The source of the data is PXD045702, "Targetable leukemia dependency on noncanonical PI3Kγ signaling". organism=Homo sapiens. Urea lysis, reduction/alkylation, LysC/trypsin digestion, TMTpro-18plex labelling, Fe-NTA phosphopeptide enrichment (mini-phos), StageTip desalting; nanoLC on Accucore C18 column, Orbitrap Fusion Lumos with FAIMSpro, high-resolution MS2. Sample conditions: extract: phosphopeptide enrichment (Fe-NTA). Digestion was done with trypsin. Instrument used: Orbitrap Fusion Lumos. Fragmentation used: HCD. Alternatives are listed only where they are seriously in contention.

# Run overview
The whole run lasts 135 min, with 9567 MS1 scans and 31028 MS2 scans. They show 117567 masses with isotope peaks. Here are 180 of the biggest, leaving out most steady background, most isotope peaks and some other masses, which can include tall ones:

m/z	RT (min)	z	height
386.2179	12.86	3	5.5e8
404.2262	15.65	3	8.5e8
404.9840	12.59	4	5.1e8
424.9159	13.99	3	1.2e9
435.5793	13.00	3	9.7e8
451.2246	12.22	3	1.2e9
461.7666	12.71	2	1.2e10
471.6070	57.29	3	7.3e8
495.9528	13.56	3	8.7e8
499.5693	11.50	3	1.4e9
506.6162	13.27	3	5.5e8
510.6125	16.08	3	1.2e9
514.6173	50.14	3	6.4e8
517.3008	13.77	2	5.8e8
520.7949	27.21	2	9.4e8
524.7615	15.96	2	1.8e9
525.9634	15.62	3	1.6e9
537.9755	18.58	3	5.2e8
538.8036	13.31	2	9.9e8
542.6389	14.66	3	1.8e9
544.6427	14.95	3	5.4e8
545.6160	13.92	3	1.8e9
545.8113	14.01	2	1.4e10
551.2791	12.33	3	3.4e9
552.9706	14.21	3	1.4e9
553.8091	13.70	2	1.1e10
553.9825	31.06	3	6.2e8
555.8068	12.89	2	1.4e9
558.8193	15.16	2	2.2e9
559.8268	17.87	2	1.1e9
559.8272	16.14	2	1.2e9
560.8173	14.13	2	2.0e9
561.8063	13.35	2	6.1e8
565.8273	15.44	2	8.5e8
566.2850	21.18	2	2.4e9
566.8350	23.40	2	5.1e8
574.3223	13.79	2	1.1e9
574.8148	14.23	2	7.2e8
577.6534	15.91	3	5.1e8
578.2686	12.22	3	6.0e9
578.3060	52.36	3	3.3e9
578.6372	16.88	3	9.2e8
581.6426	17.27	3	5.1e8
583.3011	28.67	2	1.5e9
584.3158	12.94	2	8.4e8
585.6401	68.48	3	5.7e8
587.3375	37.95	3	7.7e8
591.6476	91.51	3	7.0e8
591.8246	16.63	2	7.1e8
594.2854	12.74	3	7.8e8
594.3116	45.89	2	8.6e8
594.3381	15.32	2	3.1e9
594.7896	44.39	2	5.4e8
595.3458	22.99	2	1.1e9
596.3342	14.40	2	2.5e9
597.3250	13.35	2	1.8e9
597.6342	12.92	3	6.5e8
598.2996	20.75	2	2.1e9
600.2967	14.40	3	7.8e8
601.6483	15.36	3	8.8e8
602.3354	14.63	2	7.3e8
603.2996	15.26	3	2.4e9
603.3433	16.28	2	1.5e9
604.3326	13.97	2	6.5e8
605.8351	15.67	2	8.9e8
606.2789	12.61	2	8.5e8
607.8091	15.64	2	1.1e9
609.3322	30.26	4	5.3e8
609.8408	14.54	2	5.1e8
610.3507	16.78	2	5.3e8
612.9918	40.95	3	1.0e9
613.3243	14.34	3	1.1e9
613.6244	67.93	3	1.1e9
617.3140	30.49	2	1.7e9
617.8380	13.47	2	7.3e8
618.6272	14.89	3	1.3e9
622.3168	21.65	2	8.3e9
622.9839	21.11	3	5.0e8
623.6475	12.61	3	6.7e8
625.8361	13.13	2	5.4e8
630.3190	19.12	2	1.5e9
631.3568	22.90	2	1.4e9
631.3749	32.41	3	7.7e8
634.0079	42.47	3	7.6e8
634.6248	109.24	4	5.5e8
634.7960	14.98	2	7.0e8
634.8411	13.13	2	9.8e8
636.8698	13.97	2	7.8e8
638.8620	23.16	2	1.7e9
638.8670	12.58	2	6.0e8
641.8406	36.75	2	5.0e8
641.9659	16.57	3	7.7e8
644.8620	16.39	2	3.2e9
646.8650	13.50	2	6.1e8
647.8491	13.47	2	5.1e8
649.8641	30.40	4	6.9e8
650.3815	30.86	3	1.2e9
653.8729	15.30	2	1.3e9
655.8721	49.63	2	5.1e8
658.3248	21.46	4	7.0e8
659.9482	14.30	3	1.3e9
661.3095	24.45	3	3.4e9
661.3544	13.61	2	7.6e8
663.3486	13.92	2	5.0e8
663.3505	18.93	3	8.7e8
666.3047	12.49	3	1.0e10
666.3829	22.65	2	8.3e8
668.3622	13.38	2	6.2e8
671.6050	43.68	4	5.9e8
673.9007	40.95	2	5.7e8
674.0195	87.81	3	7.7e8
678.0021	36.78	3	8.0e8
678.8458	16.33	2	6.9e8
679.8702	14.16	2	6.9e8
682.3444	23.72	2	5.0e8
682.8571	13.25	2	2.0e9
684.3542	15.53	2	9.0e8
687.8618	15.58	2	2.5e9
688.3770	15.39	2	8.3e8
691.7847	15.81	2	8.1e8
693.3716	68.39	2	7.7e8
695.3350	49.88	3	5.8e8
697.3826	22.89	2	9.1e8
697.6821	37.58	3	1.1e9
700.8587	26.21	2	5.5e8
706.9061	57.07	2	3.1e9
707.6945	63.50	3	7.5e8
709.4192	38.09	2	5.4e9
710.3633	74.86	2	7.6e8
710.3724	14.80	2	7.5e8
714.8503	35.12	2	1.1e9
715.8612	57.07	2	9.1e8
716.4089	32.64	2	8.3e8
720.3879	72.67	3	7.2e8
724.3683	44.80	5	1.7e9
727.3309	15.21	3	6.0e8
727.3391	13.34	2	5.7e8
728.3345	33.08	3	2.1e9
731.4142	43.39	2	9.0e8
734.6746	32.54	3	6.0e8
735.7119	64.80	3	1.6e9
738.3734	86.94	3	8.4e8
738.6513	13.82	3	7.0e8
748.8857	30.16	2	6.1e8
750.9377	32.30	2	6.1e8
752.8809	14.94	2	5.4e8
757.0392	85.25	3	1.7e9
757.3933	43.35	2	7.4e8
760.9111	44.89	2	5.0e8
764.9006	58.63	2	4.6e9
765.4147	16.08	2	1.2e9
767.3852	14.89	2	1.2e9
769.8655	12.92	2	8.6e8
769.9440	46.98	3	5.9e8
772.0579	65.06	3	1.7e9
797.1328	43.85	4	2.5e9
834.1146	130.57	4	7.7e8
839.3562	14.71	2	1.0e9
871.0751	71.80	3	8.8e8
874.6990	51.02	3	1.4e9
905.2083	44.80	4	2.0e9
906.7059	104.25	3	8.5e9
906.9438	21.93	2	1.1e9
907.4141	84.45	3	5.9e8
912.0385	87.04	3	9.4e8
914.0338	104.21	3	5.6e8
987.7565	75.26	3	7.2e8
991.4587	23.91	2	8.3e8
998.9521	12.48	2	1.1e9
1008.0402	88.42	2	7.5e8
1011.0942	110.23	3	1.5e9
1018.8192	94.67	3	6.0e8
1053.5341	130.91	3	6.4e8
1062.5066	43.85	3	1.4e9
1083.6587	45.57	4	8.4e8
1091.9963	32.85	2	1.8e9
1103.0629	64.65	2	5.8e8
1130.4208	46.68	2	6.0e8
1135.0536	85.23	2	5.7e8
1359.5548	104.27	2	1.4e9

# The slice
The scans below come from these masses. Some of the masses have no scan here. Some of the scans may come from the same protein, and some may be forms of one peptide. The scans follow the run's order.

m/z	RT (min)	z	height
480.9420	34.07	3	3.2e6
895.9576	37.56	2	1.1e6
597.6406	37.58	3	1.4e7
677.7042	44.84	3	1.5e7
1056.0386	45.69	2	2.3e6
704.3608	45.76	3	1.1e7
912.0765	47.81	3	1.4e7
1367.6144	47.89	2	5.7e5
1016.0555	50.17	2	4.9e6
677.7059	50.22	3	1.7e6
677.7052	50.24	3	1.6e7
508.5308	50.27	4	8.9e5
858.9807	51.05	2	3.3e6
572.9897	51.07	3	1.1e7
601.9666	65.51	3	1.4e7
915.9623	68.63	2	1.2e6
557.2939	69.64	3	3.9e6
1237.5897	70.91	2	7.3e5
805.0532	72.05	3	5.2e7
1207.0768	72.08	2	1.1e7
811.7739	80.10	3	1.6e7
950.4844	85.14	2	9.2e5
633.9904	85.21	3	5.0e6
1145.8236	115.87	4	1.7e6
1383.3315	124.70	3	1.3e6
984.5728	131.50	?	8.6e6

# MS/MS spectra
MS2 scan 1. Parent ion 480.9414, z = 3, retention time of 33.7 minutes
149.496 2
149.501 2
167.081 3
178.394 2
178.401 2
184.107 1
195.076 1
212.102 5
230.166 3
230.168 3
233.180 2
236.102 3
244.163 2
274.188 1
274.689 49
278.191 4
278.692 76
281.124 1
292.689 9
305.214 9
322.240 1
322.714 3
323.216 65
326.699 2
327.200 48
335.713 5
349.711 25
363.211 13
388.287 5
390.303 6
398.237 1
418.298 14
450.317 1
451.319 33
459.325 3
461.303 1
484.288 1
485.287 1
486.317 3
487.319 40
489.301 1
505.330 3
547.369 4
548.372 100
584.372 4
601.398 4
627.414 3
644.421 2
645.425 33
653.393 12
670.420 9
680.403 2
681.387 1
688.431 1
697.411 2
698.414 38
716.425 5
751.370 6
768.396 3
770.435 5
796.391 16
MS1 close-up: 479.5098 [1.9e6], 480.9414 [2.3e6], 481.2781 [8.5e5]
Top candidate: [TMTpro]-LS[Phospho]PNPPK[TMTpro] (99%)
From: SWI/SNF-related matrix-associated actin-dependent regulator of chromatin subfamily A member 2 (SMARCA2, P51531)
Matched peaks:
- 184.107: int. PN-CO
- 212.102: int. PN
- 274.689: y2++
- 305.214: tag ion
- 323.216: y3++
- 390.303: a1+
- 418.298: b1+
- 451.319: y1+
- 487.319: b2-H3PO4+
- 548.372: y2+
- 584.372: b3-H3PO4+
- 627.414: y3-H2O+
- 645.425: y3+
- 698.414: b4-H3PO4+
- 768.396: a4+
- 796.391: b4+

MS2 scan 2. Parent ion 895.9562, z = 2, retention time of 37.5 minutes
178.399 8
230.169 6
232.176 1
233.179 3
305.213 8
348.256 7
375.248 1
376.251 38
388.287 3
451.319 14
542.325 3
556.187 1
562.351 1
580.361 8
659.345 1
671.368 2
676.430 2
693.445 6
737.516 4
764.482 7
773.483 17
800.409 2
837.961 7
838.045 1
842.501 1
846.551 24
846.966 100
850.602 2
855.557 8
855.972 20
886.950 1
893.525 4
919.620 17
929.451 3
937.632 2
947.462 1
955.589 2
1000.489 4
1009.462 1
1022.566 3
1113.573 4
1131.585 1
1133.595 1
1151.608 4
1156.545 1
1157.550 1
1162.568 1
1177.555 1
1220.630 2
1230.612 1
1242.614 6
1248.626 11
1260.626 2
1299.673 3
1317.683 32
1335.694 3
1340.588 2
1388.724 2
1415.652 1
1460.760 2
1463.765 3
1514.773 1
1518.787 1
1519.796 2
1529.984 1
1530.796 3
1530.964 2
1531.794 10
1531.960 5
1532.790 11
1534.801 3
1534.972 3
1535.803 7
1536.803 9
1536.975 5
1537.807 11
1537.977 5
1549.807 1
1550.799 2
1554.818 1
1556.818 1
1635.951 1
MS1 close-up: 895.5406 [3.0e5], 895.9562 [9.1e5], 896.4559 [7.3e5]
Top candidate: [TMTpro]-APS[Phospho]EEEALEK[TMTpro] (99%)
From: Probable ATP-dependent RNA helicase DHX34 (DHX34, Q14147)
Matched peaks:
- 305.213: tag ion
- 348.256: a1+
- 376.251: b1+
- 451.319: y1+
- 542.325: b3-H3PO4+
- 562.351: y2-H2O+
- 580.361: y2+
- 659.345: y9-H3PO4++
- 671.368: b4-H3PO4+
- 693.445: y3+
- 764.482: y4+
- 800.409: b5-H3PO4+
- 846.966: parent-H3PO4++
- 886.950: parent-H2O++
- 893.525: y5+
- 929.451: b6-H3PO4+
- 1000.489: b7-H3PO4+
- 1022.566: y6+
- 1113.573: b8-H3PO4+
- 1133.595: y7-H2O+
- 1151.608: y7+
- 1220.630: y8-H3PO4+
- 1242.614: b9-H3PO4+
- 1317.683: y9-H3PO4+
- 1340.588: b9+
- 1415.652: y9+

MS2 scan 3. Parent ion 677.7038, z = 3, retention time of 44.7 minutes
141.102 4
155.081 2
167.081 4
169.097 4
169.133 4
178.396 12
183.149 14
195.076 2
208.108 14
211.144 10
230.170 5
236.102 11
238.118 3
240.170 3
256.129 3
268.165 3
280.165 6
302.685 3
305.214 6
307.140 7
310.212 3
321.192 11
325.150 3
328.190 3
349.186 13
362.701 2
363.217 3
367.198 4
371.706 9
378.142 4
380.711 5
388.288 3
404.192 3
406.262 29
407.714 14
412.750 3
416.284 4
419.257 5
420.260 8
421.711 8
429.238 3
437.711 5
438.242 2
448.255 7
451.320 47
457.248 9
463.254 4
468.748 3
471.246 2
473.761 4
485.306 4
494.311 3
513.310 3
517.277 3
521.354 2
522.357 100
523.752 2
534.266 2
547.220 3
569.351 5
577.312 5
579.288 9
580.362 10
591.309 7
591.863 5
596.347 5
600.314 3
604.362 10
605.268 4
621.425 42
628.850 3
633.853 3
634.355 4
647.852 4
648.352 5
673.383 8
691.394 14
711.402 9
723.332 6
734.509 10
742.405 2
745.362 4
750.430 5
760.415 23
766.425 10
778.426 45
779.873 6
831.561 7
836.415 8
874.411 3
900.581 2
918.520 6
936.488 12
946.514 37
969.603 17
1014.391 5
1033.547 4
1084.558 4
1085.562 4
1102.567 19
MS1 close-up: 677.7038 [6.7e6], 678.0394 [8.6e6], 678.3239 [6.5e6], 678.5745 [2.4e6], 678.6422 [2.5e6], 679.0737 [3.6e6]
Top candidate: [TMTpro]-TPTSSPASS[Phospho]PLVAK[TMTpro] (99%)
From: Ribosomal RNA processing protein 1 homolog B (RRP1B, Q14684)
Matched peaks:
- 141.102: int. PA-CO
- 169.097: int. PA
- 183.149: int. PL-CO
- 211.144: int. PL
- 238.118: int. SPA-H2O
- 256.129: int. SPA
- 305.214: tag ion
- 310.212: int. PLV
- 378.142: int. S[Phospho]PL
- 406.262: b1+
- 416.284: y5++
- 451.320: y1+
- 485.306: b2-H2O+
- 494.311: y7-H3PO4++
- 522.357: y2+
- 604.362: b3+
- 621.425: y3+
- 673.383: b4-H2O+
- 691.394: b4+
- 734.509: y4+
- 750.430: a5+
- 760.415: b5-H2O+
- 778.426: b5+
- 831.561: y5+
- 900.581: y6-H3PO4+
- 918.520: a7+
- 946.514: b7+
- 1033.547: b8+
- 1102.567: b9-H3PO4+

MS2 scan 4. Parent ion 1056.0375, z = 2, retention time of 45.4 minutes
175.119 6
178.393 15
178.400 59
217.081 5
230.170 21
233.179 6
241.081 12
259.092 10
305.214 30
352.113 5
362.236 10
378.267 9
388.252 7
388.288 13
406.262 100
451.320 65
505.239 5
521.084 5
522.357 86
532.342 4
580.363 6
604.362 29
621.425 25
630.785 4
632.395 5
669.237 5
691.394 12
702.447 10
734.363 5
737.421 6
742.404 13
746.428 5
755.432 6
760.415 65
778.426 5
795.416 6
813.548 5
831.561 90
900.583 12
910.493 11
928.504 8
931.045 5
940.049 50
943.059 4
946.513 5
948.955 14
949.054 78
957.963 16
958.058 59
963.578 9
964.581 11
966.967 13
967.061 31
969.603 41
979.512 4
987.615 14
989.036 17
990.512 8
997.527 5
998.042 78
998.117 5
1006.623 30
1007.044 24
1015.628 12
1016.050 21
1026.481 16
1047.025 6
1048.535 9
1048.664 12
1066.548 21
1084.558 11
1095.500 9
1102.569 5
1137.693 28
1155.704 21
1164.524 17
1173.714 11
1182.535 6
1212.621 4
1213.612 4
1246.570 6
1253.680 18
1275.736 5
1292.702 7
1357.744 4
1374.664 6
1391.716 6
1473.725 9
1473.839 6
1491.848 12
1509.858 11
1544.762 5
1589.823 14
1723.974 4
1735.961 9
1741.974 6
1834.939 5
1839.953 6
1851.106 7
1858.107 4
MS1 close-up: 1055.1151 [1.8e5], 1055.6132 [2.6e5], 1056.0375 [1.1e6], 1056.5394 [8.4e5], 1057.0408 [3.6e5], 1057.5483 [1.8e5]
Relative to scan 3, this peptide measures about 79.97 Da heavier. Shared peaks include scan 3's b1+, b3+, b4+, y1+, y2+, y3+ and y5+. Moved by the same mass: scan 3's b7+ to 1026.481.
Top candidate: [TMTpro]-TPTSS[Phospho]PASS[Phospho]PLVAK[TMTpro] (95%)
From: Ribosomal RNA processing protein 1 homolog B (RRP1B, Q14684)
Matched peaks:
- 305.214: tag ion
- 378.267: a1+
- 406.262: b1+
- 451.320: y1+
- 522.357: y2+
- 604.362: b3+
- 621.425: y3+
- 691.394: b4+
- 760.415: b5-H3PO4+
- 831.561: y5+
- 900.583: y6-H3PO4+
- 928.504: b7-H3PO4+
- 987.615: y7-H3PO4+
- 1007.044: parent-H3PO4++
- 1026.481: b7+
- 1047.025: parent-H2O++
- 1095.500: b8-H2O+
- 1155.704: y9-H3PO4+
- 1182.535: b9-H3PO4+
- 1253.680: y9+

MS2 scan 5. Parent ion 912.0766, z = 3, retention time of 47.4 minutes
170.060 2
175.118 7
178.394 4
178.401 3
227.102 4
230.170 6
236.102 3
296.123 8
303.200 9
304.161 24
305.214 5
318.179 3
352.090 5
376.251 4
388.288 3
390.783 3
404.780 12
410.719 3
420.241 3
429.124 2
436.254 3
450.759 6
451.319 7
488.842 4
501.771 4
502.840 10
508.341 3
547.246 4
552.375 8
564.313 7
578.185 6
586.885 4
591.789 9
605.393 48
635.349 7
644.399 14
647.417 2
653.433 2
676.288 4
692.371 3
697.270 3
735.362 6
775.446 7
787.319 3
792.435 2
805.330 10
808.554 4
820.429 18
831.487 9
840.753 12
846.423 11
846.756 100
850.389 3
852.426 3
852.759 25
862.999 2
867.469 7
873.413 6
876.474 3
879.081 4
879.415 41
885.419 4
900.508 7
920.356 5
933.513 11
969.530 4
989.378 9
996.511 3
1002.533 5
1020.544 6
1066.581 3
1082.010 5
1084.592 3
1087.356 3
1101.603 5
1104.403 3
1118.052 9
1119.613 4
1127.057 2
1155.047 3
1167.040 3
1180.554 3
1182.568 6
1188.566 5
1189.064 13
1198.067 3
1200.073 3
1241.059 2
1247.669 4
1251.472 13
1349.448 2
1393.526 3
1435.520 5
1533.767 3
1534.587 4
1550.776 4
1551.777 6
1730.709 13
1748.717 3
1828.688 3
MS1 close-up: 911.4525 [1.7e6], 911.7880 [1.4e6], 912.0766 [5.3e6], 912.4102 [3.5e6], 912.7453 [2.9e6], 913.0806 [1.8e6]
Top candidate: [TMTpro]-AK[TMTpro]PVVS[Phospho]DFDS[Phospho]DEEQDER (99%)
From: SWI/SNF-related matrix-associated actin-dependent regulator of chromatin subfamily A member 2 (SMARCA2, P51531)
Matched peaks:
- 175.118: y1+
- 304.161: y2+
- 305.214: tag ion
- 376.251: b1+
- 404.780: b2++
- 502.840: b4++
- 547.246: y4+
- 552.375: b5++
- 586.885: b6-H3PO4++
- 644.399: b7-H3PO4++
- 676.288: y5+
- 775.446: b9-H3PO4++
- 787.319: y6-H2O+
- 805.330: y6+
- 808.554: b2+
- 879.415: parent-H3PO4+++
- 920.356: y7+
- 989.378: y8-H3PO4+
- 1087.356: y8+
- 1104.403: y9-H3PO4+
- 1167.040: b15-H3PO4++
- 1251.472: y10-H3PO4+
- 1349.448: y10+
- 1828.688: y15-H3PO4+

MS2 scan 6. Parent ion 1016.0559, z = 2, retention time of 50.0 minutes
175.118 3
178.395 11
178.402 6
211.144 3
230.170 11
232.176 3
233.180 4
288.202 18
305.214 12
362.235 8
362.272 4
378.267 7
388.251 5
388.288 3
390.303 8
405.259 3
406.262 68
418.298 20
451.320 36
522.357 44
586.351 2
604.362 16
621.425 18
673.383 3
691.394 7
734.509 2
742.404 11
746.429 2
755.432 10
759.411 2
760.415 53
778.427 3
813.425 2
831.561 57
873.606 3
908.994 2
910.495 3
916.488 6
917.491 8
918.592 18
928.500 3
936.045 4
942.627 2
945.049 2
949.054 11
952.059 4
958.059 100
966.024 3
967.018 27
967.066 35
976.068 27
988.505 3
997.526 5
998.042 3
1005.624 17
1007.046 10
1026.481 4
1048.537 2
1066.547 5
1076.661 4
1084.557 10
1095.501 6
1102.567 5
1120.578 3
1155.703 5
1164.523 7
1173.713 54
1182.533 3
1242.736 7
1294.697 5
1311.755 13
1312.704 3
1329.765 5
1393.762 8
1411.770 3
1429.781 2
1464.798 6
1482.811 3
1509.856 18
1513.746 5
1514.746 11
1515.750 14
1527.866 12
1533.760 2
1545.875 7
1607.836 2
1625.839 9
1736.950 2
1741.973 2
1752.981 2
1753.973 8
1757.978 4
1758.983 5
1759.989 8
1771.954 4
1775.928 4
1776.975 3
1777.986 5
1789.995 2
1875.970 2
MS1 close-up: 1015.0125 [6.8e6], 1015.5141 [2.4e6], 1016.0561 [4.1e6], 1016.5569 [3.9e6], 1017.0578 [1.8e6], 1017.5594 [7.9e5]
Same neutral mass as scan 3, at another charge, but 5 min later. A modification may sit on another residue here, which would move the fragments between the two sites. Recurring here: scan 3's b1+, b3+, b4+, y1+, y2+, y3+, y4+ and y5+.
Top candidate: [TMTpro]-TPTSS[Phospho]PASSPLVAK[TMTpro] (99%)
From: Ribosomal RNA processing protein 1 homolog B (RRP1B, Q14684)
Matched peaks:
- 211.144: int. PL
- 305.214: tag ion
- 378.267: a1+
- 406.262: b1+
- 451.320: y1+
- 522.357: y2+
- 586.351: b3-H2O+
- 604.362: b3+
- 621.425: y3+
- 673.383: b4-H2O+
- 691.394: b4+
- 734.509: y4+
- 760.415: b5-H3PO4+
- 813.425: y13++
- 831.561: y5+
- 918.592: y6+
- 928.500: b7-H3PO4+
- 967.066: parent-H3PO4++
- 1005.624: y7+
- 1007.046: parent-H2O++
- 1026.481: b7+
- 1076.661: y8+
- 1095.501: b8-H2O+
- 1102.567: b9-H3PO4+
- 1155.703: y9-H2O+
- 1173.713: y9+
- 1182.533: b9-H2O+
- 1242.736: y10-H3PO4+
- 1312.704: b11-H3PO4+
- 1329.765: y11-H3PO4+
- 1411.770: b12-H3PO4+
- 1482.811: b13-H3PO4+
- 1527.866: y13-H3PO4+
- 1607.836: y13-H2O+
- 1625.839: y13+

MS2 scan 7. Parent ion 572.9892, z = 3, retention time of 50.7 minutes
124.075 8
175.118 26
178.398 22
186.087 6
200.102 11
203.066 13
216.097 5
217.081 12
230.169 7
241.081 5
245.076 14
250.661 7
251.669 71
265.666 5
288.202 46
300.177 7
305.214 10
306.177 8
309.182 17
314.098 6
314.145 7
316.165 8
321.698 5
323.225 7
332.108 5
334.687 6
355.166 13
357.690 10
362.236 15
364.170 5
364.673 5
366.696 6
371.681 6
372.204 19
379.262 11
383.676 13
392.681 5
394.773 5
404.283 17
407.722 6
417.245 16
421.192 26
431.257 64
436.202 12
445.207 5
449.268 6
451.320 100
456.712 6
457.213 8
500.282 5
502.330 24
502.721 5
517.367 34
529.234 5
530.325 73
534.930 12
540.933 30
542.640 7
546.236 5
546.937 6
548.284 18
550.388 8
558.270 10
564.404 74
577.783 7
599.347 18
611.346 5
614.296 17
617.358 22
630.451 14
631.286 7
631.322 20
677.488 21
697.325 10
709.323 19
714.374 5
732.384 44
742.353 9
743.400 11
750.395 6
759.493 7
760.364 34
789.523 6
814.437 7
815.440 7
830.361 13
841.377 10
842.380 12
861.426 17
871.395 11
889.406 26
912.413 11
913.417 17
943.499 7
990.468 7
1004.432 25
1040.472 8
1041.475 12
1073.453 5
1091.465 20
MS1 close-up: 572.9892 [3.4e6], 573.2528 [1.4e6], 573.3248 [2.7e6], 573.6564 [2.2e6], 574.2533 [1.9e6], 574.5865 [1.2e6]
Top candidate: [TMTpro]-GS[Phospho]PTGGAQLLK[TMTpro] (98%)
From: Ribosomal RNA processing protein 1 homolog B (RRP1B, Q14684)
Matched peaks:
- 186.087: int. GGA
- 216.097: int. TGG
- 305.214: tag ion
- 314.145: int. GGAQ
- 362.236: b1+
- 431.257: b2-H3PO4+
- 451.320: y1+
- 529.234: b2+
- 564.404: y2+
- 677.488: y3+
- 709.323: b4-H2O+
- 743.400: b6-H3PO4+
- 814.437: b7-H3PO4+
- 815.440: b7-H3PO4+ 13C
- 841.377: b6+
- 912.413: b7+
- 1040.472: b8+

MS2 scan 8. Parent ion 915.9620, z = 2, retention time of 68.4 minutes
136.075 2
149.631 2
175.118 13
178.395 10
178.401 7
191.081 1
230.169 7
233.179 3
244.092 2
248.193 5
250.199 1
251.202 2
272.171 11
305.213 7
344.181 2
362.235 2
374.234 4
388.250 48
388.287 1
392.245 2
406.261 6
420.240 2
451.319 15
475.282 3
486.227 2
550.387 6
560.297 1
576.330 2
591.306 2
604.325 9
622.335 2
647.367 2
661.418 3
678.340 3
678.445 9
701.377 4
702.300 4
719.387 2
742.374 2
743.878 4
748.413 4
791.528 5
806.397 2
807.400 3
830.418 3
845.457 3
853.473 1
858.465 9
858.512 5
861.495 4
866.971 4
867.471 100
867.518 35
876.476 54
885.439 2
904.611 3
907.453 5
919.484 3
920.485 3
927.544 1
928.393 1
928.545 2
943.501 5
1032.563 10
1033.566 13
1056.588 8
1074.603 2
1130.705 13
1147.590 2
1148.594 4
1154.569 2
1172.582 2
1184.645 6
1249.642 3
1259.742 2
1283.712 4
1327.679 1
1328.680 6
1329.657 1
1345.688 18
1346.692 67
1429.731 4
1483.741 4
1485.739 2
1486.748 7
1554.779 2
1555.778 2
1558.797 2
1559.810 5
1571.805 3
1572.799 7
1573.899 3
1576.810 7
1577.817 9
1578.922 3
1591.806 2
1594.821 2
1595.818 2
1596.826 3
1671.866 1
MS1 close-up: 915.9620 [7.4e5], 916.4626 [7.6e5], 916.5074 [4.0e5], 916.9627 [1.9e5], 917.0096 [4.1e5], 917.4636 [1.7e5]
Top candidate: [TMTpro]-T[Phospho]PTDLLQSSTLDR (90%)
From: Isoform 4 of CCR4-NOT transcription complex subunit 4 (CNOT4, O95628-4) (or a close relative)
Matched peaks:
- 175.118: y1+
- 305.213: tag ion
- 486.227: b1+
- 591.306: y5+
- 678.340: y6+
- 701.377: b4-H3PO4+
- 806.397: y7+
- 866.971: parent-H3PO4++
- 907.453: parent-NH3++
- 919.484: y8+
- 920.485: y8+ 13C
- 927.544: b6-H3PO4+
- 928.545: b6-H3PO4+ 13C
- 1032.563: y9+
- 1033.566: y9+ 13C
- 1147.590: y10+
- 1327.679: y12-H2O+
- 1345.688: y12+

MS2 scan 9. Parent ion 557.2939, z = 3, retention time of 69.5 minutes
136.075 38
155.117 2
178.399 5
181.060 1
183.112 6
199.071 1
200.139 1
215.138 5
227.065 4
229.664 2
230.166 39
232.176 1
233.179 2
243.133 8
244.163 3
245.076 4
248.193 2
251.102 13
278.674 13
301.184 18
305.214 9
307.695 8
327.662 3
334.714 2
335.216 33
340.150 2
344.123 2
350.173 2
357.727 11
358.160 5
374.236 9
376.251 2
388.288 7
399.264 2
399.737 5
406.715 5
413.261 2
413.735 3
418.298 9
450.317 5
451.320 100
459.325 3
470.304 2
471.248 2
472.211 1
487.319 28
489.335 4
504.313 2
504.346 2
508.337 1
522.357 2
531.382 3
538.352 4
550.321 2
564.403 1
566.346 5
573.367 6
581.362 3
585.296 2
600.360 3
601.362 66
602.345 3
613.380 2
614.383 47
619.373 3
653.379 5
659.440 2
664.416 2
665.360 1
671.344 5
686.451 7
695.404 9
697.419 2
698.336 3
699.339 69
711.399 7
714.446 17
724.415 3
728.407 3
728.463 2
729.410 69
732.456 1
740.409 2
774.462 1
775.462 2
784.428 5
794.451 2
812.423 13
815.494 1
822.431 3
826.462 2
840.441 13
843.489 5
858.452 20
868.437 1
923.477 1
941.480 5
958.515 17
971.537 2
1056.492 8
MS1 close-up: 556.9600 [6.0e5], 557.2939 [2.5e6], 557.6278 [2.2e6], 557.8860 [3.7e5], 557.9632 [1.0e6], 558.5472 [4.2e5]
Top candidate: [TMTpro]-S[Phospho]LNLEDYK[TMTpro] (99%)
From: RNA polymerase-associated protein RTF1 homolog (RTF1, Q92541)
Matched peaks:
- 136.075: Imm-Y
- 215.138: int. LE-CO
- 227.065: int. ED-H2O
- 243.133: int. LE
- 245.076: int. ED
- 305.214: tag ion
- 307.695: y2++
- 340.150: int. LED-H2O
- 358.160: int. LED
- 451.320: y1+
- 472.211: b1+
- 487.319: b2-H3PO4+
- 585.296: b2+
- 601.362: b3-H3PO4+
- 614.383: y2+
- 671.344: a3+
- 699.339: b3+
- 711.399: y3-H2O+
- 714.446: b4-H3PO4+
- 729.410: y3+
- 784.428: a4+
- 812.423: b4+
- 840.441: y4-H2O+
- 843.489: b5-H3PO4+
- 858.452: y4+
- 958.515: b6-H3PO4+
- 971.537: y5+
- 1056.492: b6+

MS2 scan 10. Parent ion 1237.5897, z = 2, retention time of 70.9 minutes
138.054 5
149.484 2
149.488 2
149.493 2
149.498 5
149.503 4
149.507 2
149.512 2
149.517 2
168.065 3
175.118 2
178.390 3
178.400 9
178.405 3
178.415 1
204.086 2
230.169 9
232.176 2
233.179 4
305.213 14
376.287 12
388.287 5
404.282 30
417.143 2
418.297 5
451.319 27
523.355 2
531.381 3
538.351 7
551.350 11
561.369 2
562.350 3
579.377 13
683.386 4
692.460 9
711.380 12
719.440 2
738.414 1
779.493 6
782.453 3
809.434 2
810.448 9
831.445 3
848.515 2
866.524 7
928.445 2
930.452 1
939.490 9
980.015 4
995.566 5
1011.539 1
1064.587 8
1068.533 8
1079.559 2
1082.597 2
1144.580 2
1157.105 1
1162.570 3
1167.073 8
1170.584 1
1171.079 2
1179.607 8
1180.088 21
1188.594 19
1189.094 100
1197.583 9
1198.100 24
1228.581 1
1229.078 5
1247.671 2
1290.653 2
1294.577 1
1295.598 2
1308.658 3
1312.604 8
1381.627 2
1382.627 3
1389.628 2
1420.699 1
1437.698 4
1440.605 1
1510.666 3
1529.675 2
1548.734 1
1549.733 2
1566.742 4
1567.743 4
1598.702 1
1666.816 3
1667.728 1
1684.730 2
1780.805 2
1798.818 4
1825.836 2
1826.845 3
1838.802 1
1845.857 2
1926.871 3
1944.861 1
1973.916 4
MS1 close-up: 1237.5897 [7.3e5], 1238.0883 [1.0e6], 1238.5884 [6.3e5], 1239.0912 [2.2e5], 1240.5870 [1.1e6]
Top candidate: [TMTpro]-VFC[Carbamidomethyl]VEEEDS[Phospho]ESSLQK[TMTpro] (99%)
From: Ribosomal RNA processing protein 1 homolog B (RRP1B, Q14684)
Matched peaks:
- 305.213: tag ion
- 376.287: a1+
- 404.282: b1+
- 451.319: y1+
- 523.355: a2+
- 551.350: b2+
- 561.369: y2-H2O+
- 562.350: y2-NH3+
- 579.377: y2+
- 683.386: a3+
- 692.460: y3+
- 711.380: b3+
- 779.493: y4+
- 782.453: a4+
- 810.448: b4+
- 848.515: y5-H2O+
- 866.524: y5+
- 939.490: b5+
- 995.566: y6+
- 1064.587: y7-H3PO4+
- 1068.533: b6+
- 1162.570: y7+
- 1179.607: y8-H3PO4+
- 1188.594: parent-H3PO4++
- 1197.583: b7+
- 1228.581: parent-H2O++
- 1229.078: parent-NH3++
- 1308.658: y9-H3PO4+
- 1312.604: b8+
- 1381.627: b9-H3PO4+
- 1382.627: b9-H3PO4+ 13C
- 1437.698: y10-H3PO4+
- 1510.666: b10-H3PO4+
- 1566.742: y11-H3PO4+
- 1567.743: y11-H3PO4+ 13C
- 1684.730: b12-H3PO4+
- 1825.836: y13-H3PO4+
- 1826.845: y13-H3PO4+ 13C

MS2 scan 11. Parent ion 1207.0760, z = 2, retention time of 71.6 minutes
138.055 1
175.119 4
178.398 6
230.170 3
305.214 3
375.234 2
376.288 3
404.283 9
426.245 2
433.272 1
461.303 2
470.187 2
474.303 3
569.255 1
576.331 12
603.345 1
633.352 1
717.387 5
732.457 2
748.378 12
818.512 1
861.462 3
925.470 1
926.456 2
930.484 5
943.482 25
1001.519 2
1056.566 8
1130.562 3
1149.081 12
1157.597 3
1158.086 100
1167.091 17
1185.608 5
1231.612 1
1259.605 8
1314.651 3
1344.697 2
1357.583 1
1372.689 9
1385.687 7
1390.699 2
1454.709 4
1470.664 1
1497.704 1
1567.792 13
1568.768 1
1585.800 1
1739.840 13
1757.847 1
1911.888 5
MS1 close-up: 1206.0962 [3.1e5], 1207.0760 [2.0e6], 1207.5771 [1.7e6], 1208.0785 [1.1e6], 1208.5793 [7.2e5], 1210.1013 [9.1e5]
Top candidate: [TMTpro]-VGDGDLS[Phospho]AEEIPENEVSLR (99%)
From: Ribosomal RNA processing protein 1 homolog B (RRP1B, Q14684)
Matched peaks:
- 175.119: y1+
- 305.214: tag ion
- 375.234: y3+
- 376.288: a1+
- 404.283: b1+
- 461.303: b2+
- 470.187: int. PENE
- 474.303: y4+
- 569.255: int. PENEV
- 576.331: b3+
- 603.345: y5+
- 633.352: b4+
- 717.387: y6+
- 748.378: b5+
- 861.462: b6+
- 925.470: y8-H2O+
- 926.456: y8-NH3+
- 930.484: b7-H3PO4+
- 943.482: y8+
- 1001.519: b8-H3PO4+
- 1056.566: y9+
- 1130.562: b9-H3PO4+
- 1158.086: parent-H3PO4++
- 1185.608: y10+
- 1259.605: b10-H3PO4+
- 1314.651: y11+
- 1357.583: b10+
- 1372.689: b11-H3PO4+
- 1385.687: y12+
- 1454.709: y13-H3PO4+
- 1470.664: b11+
- 1567.792: y14-H3PO4+
- 1739.840: y16-H3PO4+
- 1911.888: y18-H3PO4+

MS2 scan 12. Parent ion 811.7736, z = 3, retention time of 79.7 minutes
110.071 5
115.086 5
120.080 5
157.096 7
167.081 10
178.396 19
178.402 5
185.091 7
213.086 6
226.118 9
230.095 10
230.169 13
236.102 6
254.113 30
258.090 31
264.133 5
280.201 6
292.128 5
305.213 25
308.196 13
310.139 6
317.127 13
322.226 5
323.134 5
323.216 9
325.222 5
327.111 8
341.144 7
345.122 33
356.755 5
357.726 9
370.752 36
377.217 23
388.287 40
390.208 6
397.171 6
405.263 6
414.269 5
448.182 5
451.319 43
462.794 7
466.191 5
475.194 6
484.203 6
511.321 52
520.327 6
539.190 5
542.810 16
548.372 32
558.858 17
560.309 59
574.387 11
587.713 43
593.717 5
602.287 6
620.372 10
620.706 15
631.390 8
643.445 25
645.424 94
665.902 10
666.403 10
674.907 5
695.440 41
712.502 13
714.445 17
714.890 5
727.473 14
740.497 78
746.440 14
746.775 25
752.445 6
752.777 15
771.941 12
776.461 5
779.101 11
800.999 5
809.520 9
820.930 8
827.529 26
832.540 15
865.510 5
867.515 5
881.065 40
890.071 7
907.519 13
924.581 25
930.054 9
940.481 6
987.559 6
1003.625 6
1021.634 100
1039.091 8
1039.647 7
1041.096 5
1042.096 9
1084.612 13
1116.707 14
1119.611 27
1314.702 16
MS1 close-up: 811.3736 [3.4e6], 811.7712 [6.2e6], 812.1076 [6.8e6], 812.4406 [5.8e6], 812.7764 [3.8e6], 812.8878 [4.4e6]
Top candidate: [Acetyl]-TSPC[Carbamidomethyl]SPPLK[TMTpro]PPIS[Phospho]PPK[TMTpro] (99%)
From: Actin maturation protease (ACTMAP, Q5BKX5)
Matched peaks:
- 213.086: b2-H2O+
- 305.213: tag ion
- 308.196: int. PPL
- 310.139: b3-H2O+
- 323.216: y3++
- 327.111: int. SPC[Carbamidomethyl]-H2O
- 345.122: int. SPC[Carbamidomethyl]
- 357.726: y4-H3PO4++
- 414.269: y5-H3PO4++
- 451.319: y1+
- 462.794: y6-H3PO4++
- 475.194: int. PPIS[Phospho]
- 511.321: y7-H3PO4++
- 548.372: y2+
- 560.309: y7++
- 643.445: int. PLK[TMTpro]
- 645.424: y3+
- 714.445: y4-H3PO4+
- 727.473: y8-H3PO4++
- 740.497: int. PPLK[TMTpro]
- 776.461: y8++
- 827.529: y5-H3PO4+
- 832.540: y10-H3PO4++
- 881.065: y11-H3PO4++
- 924.581: y6-H3PO4+
- 930.054: y11++
- 1021.634: y7-H3PO4+
- 1119.611: y7+
- 1314.702: b9+

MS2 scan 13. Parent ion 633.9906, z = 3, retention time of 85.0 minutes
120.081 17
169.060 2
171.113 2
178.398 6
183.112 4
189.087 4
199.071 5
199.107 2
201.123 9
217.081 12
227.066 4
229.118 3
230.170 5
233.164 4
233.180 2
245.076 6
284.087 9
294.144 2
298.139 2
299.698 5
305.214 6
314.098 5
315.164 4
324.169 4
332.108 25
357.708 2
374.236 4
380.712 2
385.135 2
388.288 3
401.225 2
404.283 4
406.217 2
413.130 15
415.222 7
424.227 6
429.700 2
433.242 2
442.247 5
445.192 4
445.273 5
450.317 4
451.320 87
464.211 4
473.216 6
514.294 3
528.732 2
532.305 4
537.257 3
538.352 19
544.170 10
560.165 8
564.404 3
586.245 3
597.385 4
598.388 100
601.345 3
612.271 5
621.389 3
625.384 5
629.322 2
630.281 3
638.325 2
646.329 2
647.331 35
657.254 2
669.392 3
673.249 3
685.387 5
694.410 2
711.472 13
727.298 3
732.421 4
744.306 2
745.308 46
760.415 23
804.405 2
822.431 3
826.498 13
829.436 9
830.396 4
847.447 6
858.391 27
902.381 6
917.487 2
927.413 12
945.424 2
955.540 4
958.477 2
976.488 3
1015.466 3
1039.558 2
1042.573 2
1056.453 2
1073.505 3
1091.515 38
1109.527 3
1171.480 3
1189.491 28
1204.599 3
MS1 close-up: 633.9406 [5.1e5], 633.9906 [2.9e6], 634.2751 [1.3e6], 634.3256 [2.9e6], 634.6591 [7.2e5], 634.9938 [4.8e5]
Top candidate: [TMTpro]-S[Phospho]ASDLSEDLFK[TMTpro] (98%)
From: RNA polymerase-associated protein RTF1 homolog (RTF1, Q92541)
Matched peaks:
- 120.081: Imm-F
- 183.112: int. LS-H2O
- 189.087: int. SE-CO
- 199.071: int. SE-H2O
- 201.123: int. LS
- 217.081: int. SE
- 227.066: int. ED-H2O
- 229.118: int. DL
- 245.076: int. ED
- 299.698: y2++
- 305.214: tag ion
- 314.098: int. SED-H2O
- 332.108: int. SED
- 445.192: int. DLSE
- 445.273: b2-H3PO4+
- 451.320: y1+
- 532.305: b3-H3PO4+
- 598.388: y2+
- 612.271: b3-H2O+
- 630.281: b3+
- 647.331: b4-H3PO4+
- 711.472: y3+
- 727.298: b4-H2O+
- 745.308: b4+
- 760.415: b5-H3PO4+
- 826.498: y4+
- 830.396: a5+
- 847.447: b6-H3PO4+
- 858.391: b5+
- 927.413: b6-H2O+
- 945.424: b6+
- 955.540: y5+
- 976.488: b7-H3PO4+
- 1042.573: y6+
- 1056.453: b7-H2O+
- 1091.515: b8-H3PO4+
- 1171.480: b8-H2O+
- 1189.491: b8+
- 1204.599: b9-H3PO4+

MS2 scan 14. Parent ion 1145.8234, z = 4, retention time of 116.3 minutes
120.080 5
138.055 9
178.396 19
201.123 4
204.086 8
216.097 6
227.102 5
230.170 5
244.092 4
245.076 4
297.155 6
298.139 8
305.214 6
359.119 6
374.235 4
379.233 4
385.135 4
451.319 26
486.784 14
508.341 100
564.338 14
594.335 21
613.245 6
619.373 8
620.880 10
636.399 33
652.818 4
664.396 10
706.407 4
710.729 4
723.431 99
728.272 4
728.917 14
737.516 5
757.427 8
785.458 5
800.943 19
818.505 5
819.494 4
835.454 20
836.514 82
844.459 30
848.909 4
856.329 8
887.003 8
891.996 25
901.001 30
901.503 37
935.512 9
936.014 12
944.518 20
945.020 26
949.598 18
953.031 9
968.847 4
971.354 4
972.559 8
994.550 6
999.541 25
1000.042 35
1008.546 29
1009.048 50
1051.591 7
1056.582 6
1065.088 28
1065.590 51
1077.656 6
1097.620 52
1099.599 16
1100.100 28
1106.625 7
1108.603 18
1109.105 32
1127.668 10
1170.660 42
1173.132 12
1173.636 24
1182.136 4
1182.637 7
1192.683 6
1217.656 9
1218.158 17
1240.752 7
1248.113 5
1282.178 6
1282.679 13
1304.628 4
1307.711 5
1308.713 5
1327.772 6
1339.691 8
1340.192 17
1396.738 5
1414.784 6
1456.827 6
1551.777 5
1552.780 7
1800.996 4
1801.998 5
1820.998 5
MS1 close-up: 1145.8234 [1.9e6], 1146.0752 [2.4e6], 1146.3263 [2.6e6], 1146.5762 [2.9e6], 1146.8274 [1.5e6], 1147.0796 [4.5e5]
Top candidate: [TMTpro]-K[TMTpro]FQDLSEGSSISQLSFAEDIS[Phospho]ADEDDQILSQGK[TMTpro] (99%)
From: Ribosomal RNA processing protein 1 homolog B (RRP1B, Q14684)
Matched peaks:
- 120.080: Imm-F
- 201.123: int. LS
- 216.097: int. SQ
- 244.092: int. QD
- 245.076: int. ED
- 305.214: tag ion
- 359.119: int. DDQ
- 451.319: y1+
- 508.341: y2+
- 564.338: b4++
- 619.373: y3-NH3+
- 620.880: b5++
- 636.399: y3+
- 664.396: b6++
- 706.407: y4-NH3+
- 723.431: y4+
- 728.917: b7++
- 737.516: b1+
- 757.427: b8++
- 800.943: b9++
- 818.505: y5-H2O+
- 819.494: y5-NH3+
- 835.454: b10-H2O++
- 836.514: y5+
- 844.459: b10++
- 891.996: b11-H2O++
- 901.001: b11++
- 901.503: b11++ 13C
- 935.512: b12-H2O++
- 936.014: b12-H2O++ 13C
- 944.518: b12++
- 945.020: b12++ 13C
- 949.598: y6+
- 999.541: b13-H2O++
- 1000.042: b13-NH3++
- 1008.546: b13++
- 1009.048: b13++ 13C
- 1056.582: b14-NH3++
- 1065.088: b14++
- 1065.590: b14++ 13C
- 1077.656: y7+
- 1099.599: b15-H2O++
- 1100.100: b15-NH3++
- 1108.603: b15++
- 1109.105: b15++ 13C
- 1127.668: b4+
- 1173.132: b16-H2O++
- 1173.636: b16-NH3++
- 1182.136: b16++
- 1182.637: b16++ 13C
- 1192.683: y8+
- 1217.656: b17++
- 1218.158: b17++ 13C
- 1240.752: b5+
- 1282.178: b18++
- 1282.679: b18++ 13C
- 1307.711: y9+
- 1308.713: y9+ 13C
- 1327.772: b6+
- 1339.691: b19++
- 1340.192: b19++ 13C
- 1456.827: b7+
- 1551.777: y11+
- 1552.780: y11+ 13C
- 1800.996: b11+
- 1801.998: b11+ 13C

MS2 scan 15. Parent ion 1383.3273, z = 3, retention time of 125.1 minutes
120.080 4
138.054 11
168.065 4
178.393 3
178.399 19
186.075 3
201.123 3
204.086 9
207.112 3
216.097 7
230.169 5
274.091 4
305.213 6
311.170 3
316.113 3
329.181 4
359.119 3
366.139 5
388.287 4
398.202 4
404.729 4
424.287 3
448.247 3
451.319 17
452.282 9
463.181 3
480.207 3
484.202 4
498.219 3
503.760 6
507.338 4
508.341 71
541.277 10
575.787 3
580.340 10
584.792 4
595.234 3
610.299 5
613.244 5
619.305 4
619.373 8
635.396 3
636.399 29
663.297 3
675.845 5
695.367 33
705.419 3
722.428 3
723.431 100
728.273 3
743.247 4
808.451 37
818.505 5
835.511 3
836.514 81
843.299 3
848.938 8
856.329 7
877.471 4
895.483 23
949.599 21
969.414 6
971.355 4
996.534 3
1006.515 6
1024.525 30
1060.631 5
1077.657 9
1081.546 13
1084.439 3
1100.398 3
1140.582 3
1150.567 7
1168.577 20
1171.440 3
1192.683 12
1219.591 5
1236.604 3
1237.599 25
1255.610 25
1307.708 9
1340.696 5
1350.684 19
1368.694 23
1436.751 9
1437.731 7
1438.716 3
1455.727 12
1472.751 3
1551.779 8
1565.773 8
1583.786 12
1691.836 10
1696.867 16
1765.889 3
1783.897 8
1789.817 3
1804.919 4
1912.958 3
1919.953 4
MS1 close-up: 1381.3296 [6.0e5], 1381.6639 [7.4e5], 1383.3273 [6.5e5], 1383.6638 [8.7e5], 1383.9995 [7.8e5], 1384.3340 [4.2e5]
Compared with scan 14, this peptide measures about 432.30 Da lighter. Recurring here: that scan's y3+, y4+, y5+, y6+, y7+, y8+, y9+ and y11+. Moved by the same mass: that scan's b4+ to 695.367 (b3+ here), b5+ to 808.451 (b4+ here), b6+ to 895.483 (b5+ here), b7+ to 1024.525 (b6+ here), b11+ to 1368.694 (b10+ here).
Top candidate: [TMTpro]-FQDLSEGSSISQLSFAEDIS[Phospho]ADEDDQILSQGK[TMTpro] (99%)
From: Ribosomal RNA processing protein 1 homolog B (RRP1B, Q14684)
Matched peaks:
- 120.080: Imm-F
- 201.123: int. LS
- 216.097: int. SQ
- 305.213: tag ion
- 311.170: int. ISQ-H2O
- 316.113: int. AED
- 329.181: int. ISQ
- 359.119: int. DDQ
- 424.287: a1+
- 451.319: y1+
- 452.282: b1+
- 463.181: int. FAED
- 508.341: y2+
- 580.340: b2+
- 619.373: y3-NH3+
- 636.399: y3+
- 695.367: b3+
- 705.419: y4-H2O+
- 723.431: y4+
- 808.451: b4+
- 818.505: y5-H2O+
- 836.514: y5+
- 877.471: b5-H2O+
- 895.483: b5+
- 949.599: y6+
- 996.534: a6+
- 1006.515: b6-H2O+
- 1024.525: b6+
- 1060.631: y7-NH3+
- 1077.657: y7+
- 1081.546: b7+
- 1140.582: a8+
- 1150.567: b8-H2O+
- 1168.577: b8+
- 1192.683: y8+
- 1237.599: b9-H2O+
- 1255.610: b9+
- 1307.708: y9+
- 1340.696: a10+
- 1368.694: b10+
- 1436.751: y10+
- 1455.727: b11+
- 1551.779: y11+
- 1565.773: b12-H2O+
- 1583.786: b12+
- 1691.836: y13-H3PO4+
- 1696.867: b13+
- 1765.889: b14-H2O+
- 1783.897: b14+
- 1789.817: y13+
- 1804.919: y14-H3PO4+
- 1912.958: b15-H2O+
- 1919.953: y15-H3PO4+

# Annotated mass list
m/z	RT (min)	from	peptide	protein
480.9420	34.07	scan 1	[TMTpro]-LS[Phospho]PNPPK[TMTpro]	SMARCA2
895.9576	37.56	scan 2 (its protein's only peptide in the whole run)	[TMTpro]-APS[Phospho]EEEALEK[TMTpro]	DHX34 (rests on one peptide)
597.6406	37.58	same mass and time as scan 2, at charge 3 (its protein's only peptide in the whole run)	[TMTpro]-APS[Phospho]EEEALEK[TMTpro]	DHX34 (rests on one peptide)
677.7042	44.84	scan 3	[TMTpro]-TPTSSPASS[Phospho]PLVAK[TMTpro]	RRP1B
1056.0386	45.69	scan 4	[TMTpro]-TPTSS[Phospho]PASS[Phospho]PLVAK[TMTpro]	RRP1B
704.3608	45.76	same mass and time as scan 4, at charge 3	[TMTpro]-TPTSS[Phospho]PASS[Phospho]PLVAK[TMTpro]	RRP1B
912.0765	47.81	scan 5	[TMTpro]-AK[TMTpro]PVVS[Phospho]DFDS[Phospho]DEEQDER	SMARCA2
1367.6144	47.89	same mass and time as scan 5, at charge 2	[TMTpro]-AK[TMTpro]PVVS[Phospho]DFDS[Phospho]DEEQDER	SMARCA2
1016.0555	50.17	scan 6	[TMTpro]-TPTSS[Phospho]PASSPLVAK[TMTpro]	RRP1B
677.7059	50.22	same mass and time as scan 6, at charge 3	[TMTpro]-TPTSS[Phospho]PASSPLVAK[TMTpro]	RRP1B
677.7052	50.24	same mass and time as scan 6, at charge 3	[TMTpro]-TPTSS[Phospho]PASSPLVAK[TMTpro]	RRP1B
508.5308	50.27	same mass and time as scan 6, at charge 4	[TMTpro]-TPTSS[Phospho]PASSPLVAK[TMTpro]	RRP1B
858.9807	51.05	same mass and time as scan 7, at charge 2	[TMTpro]-GS[Phospho]PTGGAQLLK[TMTpro]	RRP1B
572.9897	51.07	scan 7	[TMTpro]-GS[Phospho]PTGGAQLLK[TMTpro]	RRP1B
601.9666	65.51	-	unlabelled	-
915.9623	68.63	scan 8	[TMTpro]-T[Phospho]PTDLLQSSTLDR	CNOT4 (or a close relative)
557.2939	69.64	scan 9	[TMTpro]-S[Phospho]LNLEDYK[TMTpro]	RTF1
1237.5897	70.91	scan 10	[TMTpro]-VFC[Carbamidomethyl]VEEEDS[Phospho]ESSLQK[TMTpro]	RRP1B
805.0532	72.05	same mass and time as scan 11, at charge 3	[TMTpro]-VGDGDLS[Phospho]AEEIPENEVSLR	RRP1B
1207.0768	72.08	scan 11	[TMTpro]-VGDGDLS[Phospho]AEEIPENEVSLR	RRP1B
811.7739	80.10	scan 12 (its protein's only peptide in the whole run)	[Acetyl]-TSPC[Carbamidomethyl]SPPLK[TMTpro]PPIS[Phospho]PPK[TMTpro]	ACTMAP (rests on one peptide)
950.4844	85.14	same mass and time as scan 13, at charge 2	[TMTpro]-S[Phospho]ASDLSEDLFK[TMTpro]	RTF1
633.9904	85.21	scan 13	[TMTpro]-S[Phospho]ASDLSEDLFK[TMTpro]	RTF1
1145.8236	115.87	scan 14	[TMTpro]-K[TMTpro]FQDLSEGSSISQLSFAEDIS[Phospho]ADEDDQILSQGK[TMTpro]	RRP1B
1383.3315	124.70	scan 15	[TMTpro]-FQDLSEGSSISQLSFAEDIS[Phospho]ADEDDQILSQGK[TMTpro]	RRP1B
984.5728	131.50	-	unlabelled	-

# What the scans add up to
- Scans 1 and 5: 2 peptides of SWI/SNF-related matrix-associated actin-dependent regulator of chromatin subfamily A member 2 (SMARCA2, P51531). These scans cover residues 1376-1382 and 1563-1579 of its 1590 residues.
- Scans 3, 4, 6, 7, 10, 11, 14 and 15: 6 peptides of Ribosomal RNA processing protein 1 homolog B (RRP1B, Q14684). These scans cover residues 239-257, 330-362, 384-398, 512-522 and 728-741 of its 758 residues.
- Scans 9 and 13: 2 peptides of RNA polymerase-associated protein RTF1 homolog (RTF1, Q92541). These scans cover residues 650-660 and 697-704 of its 710 residues.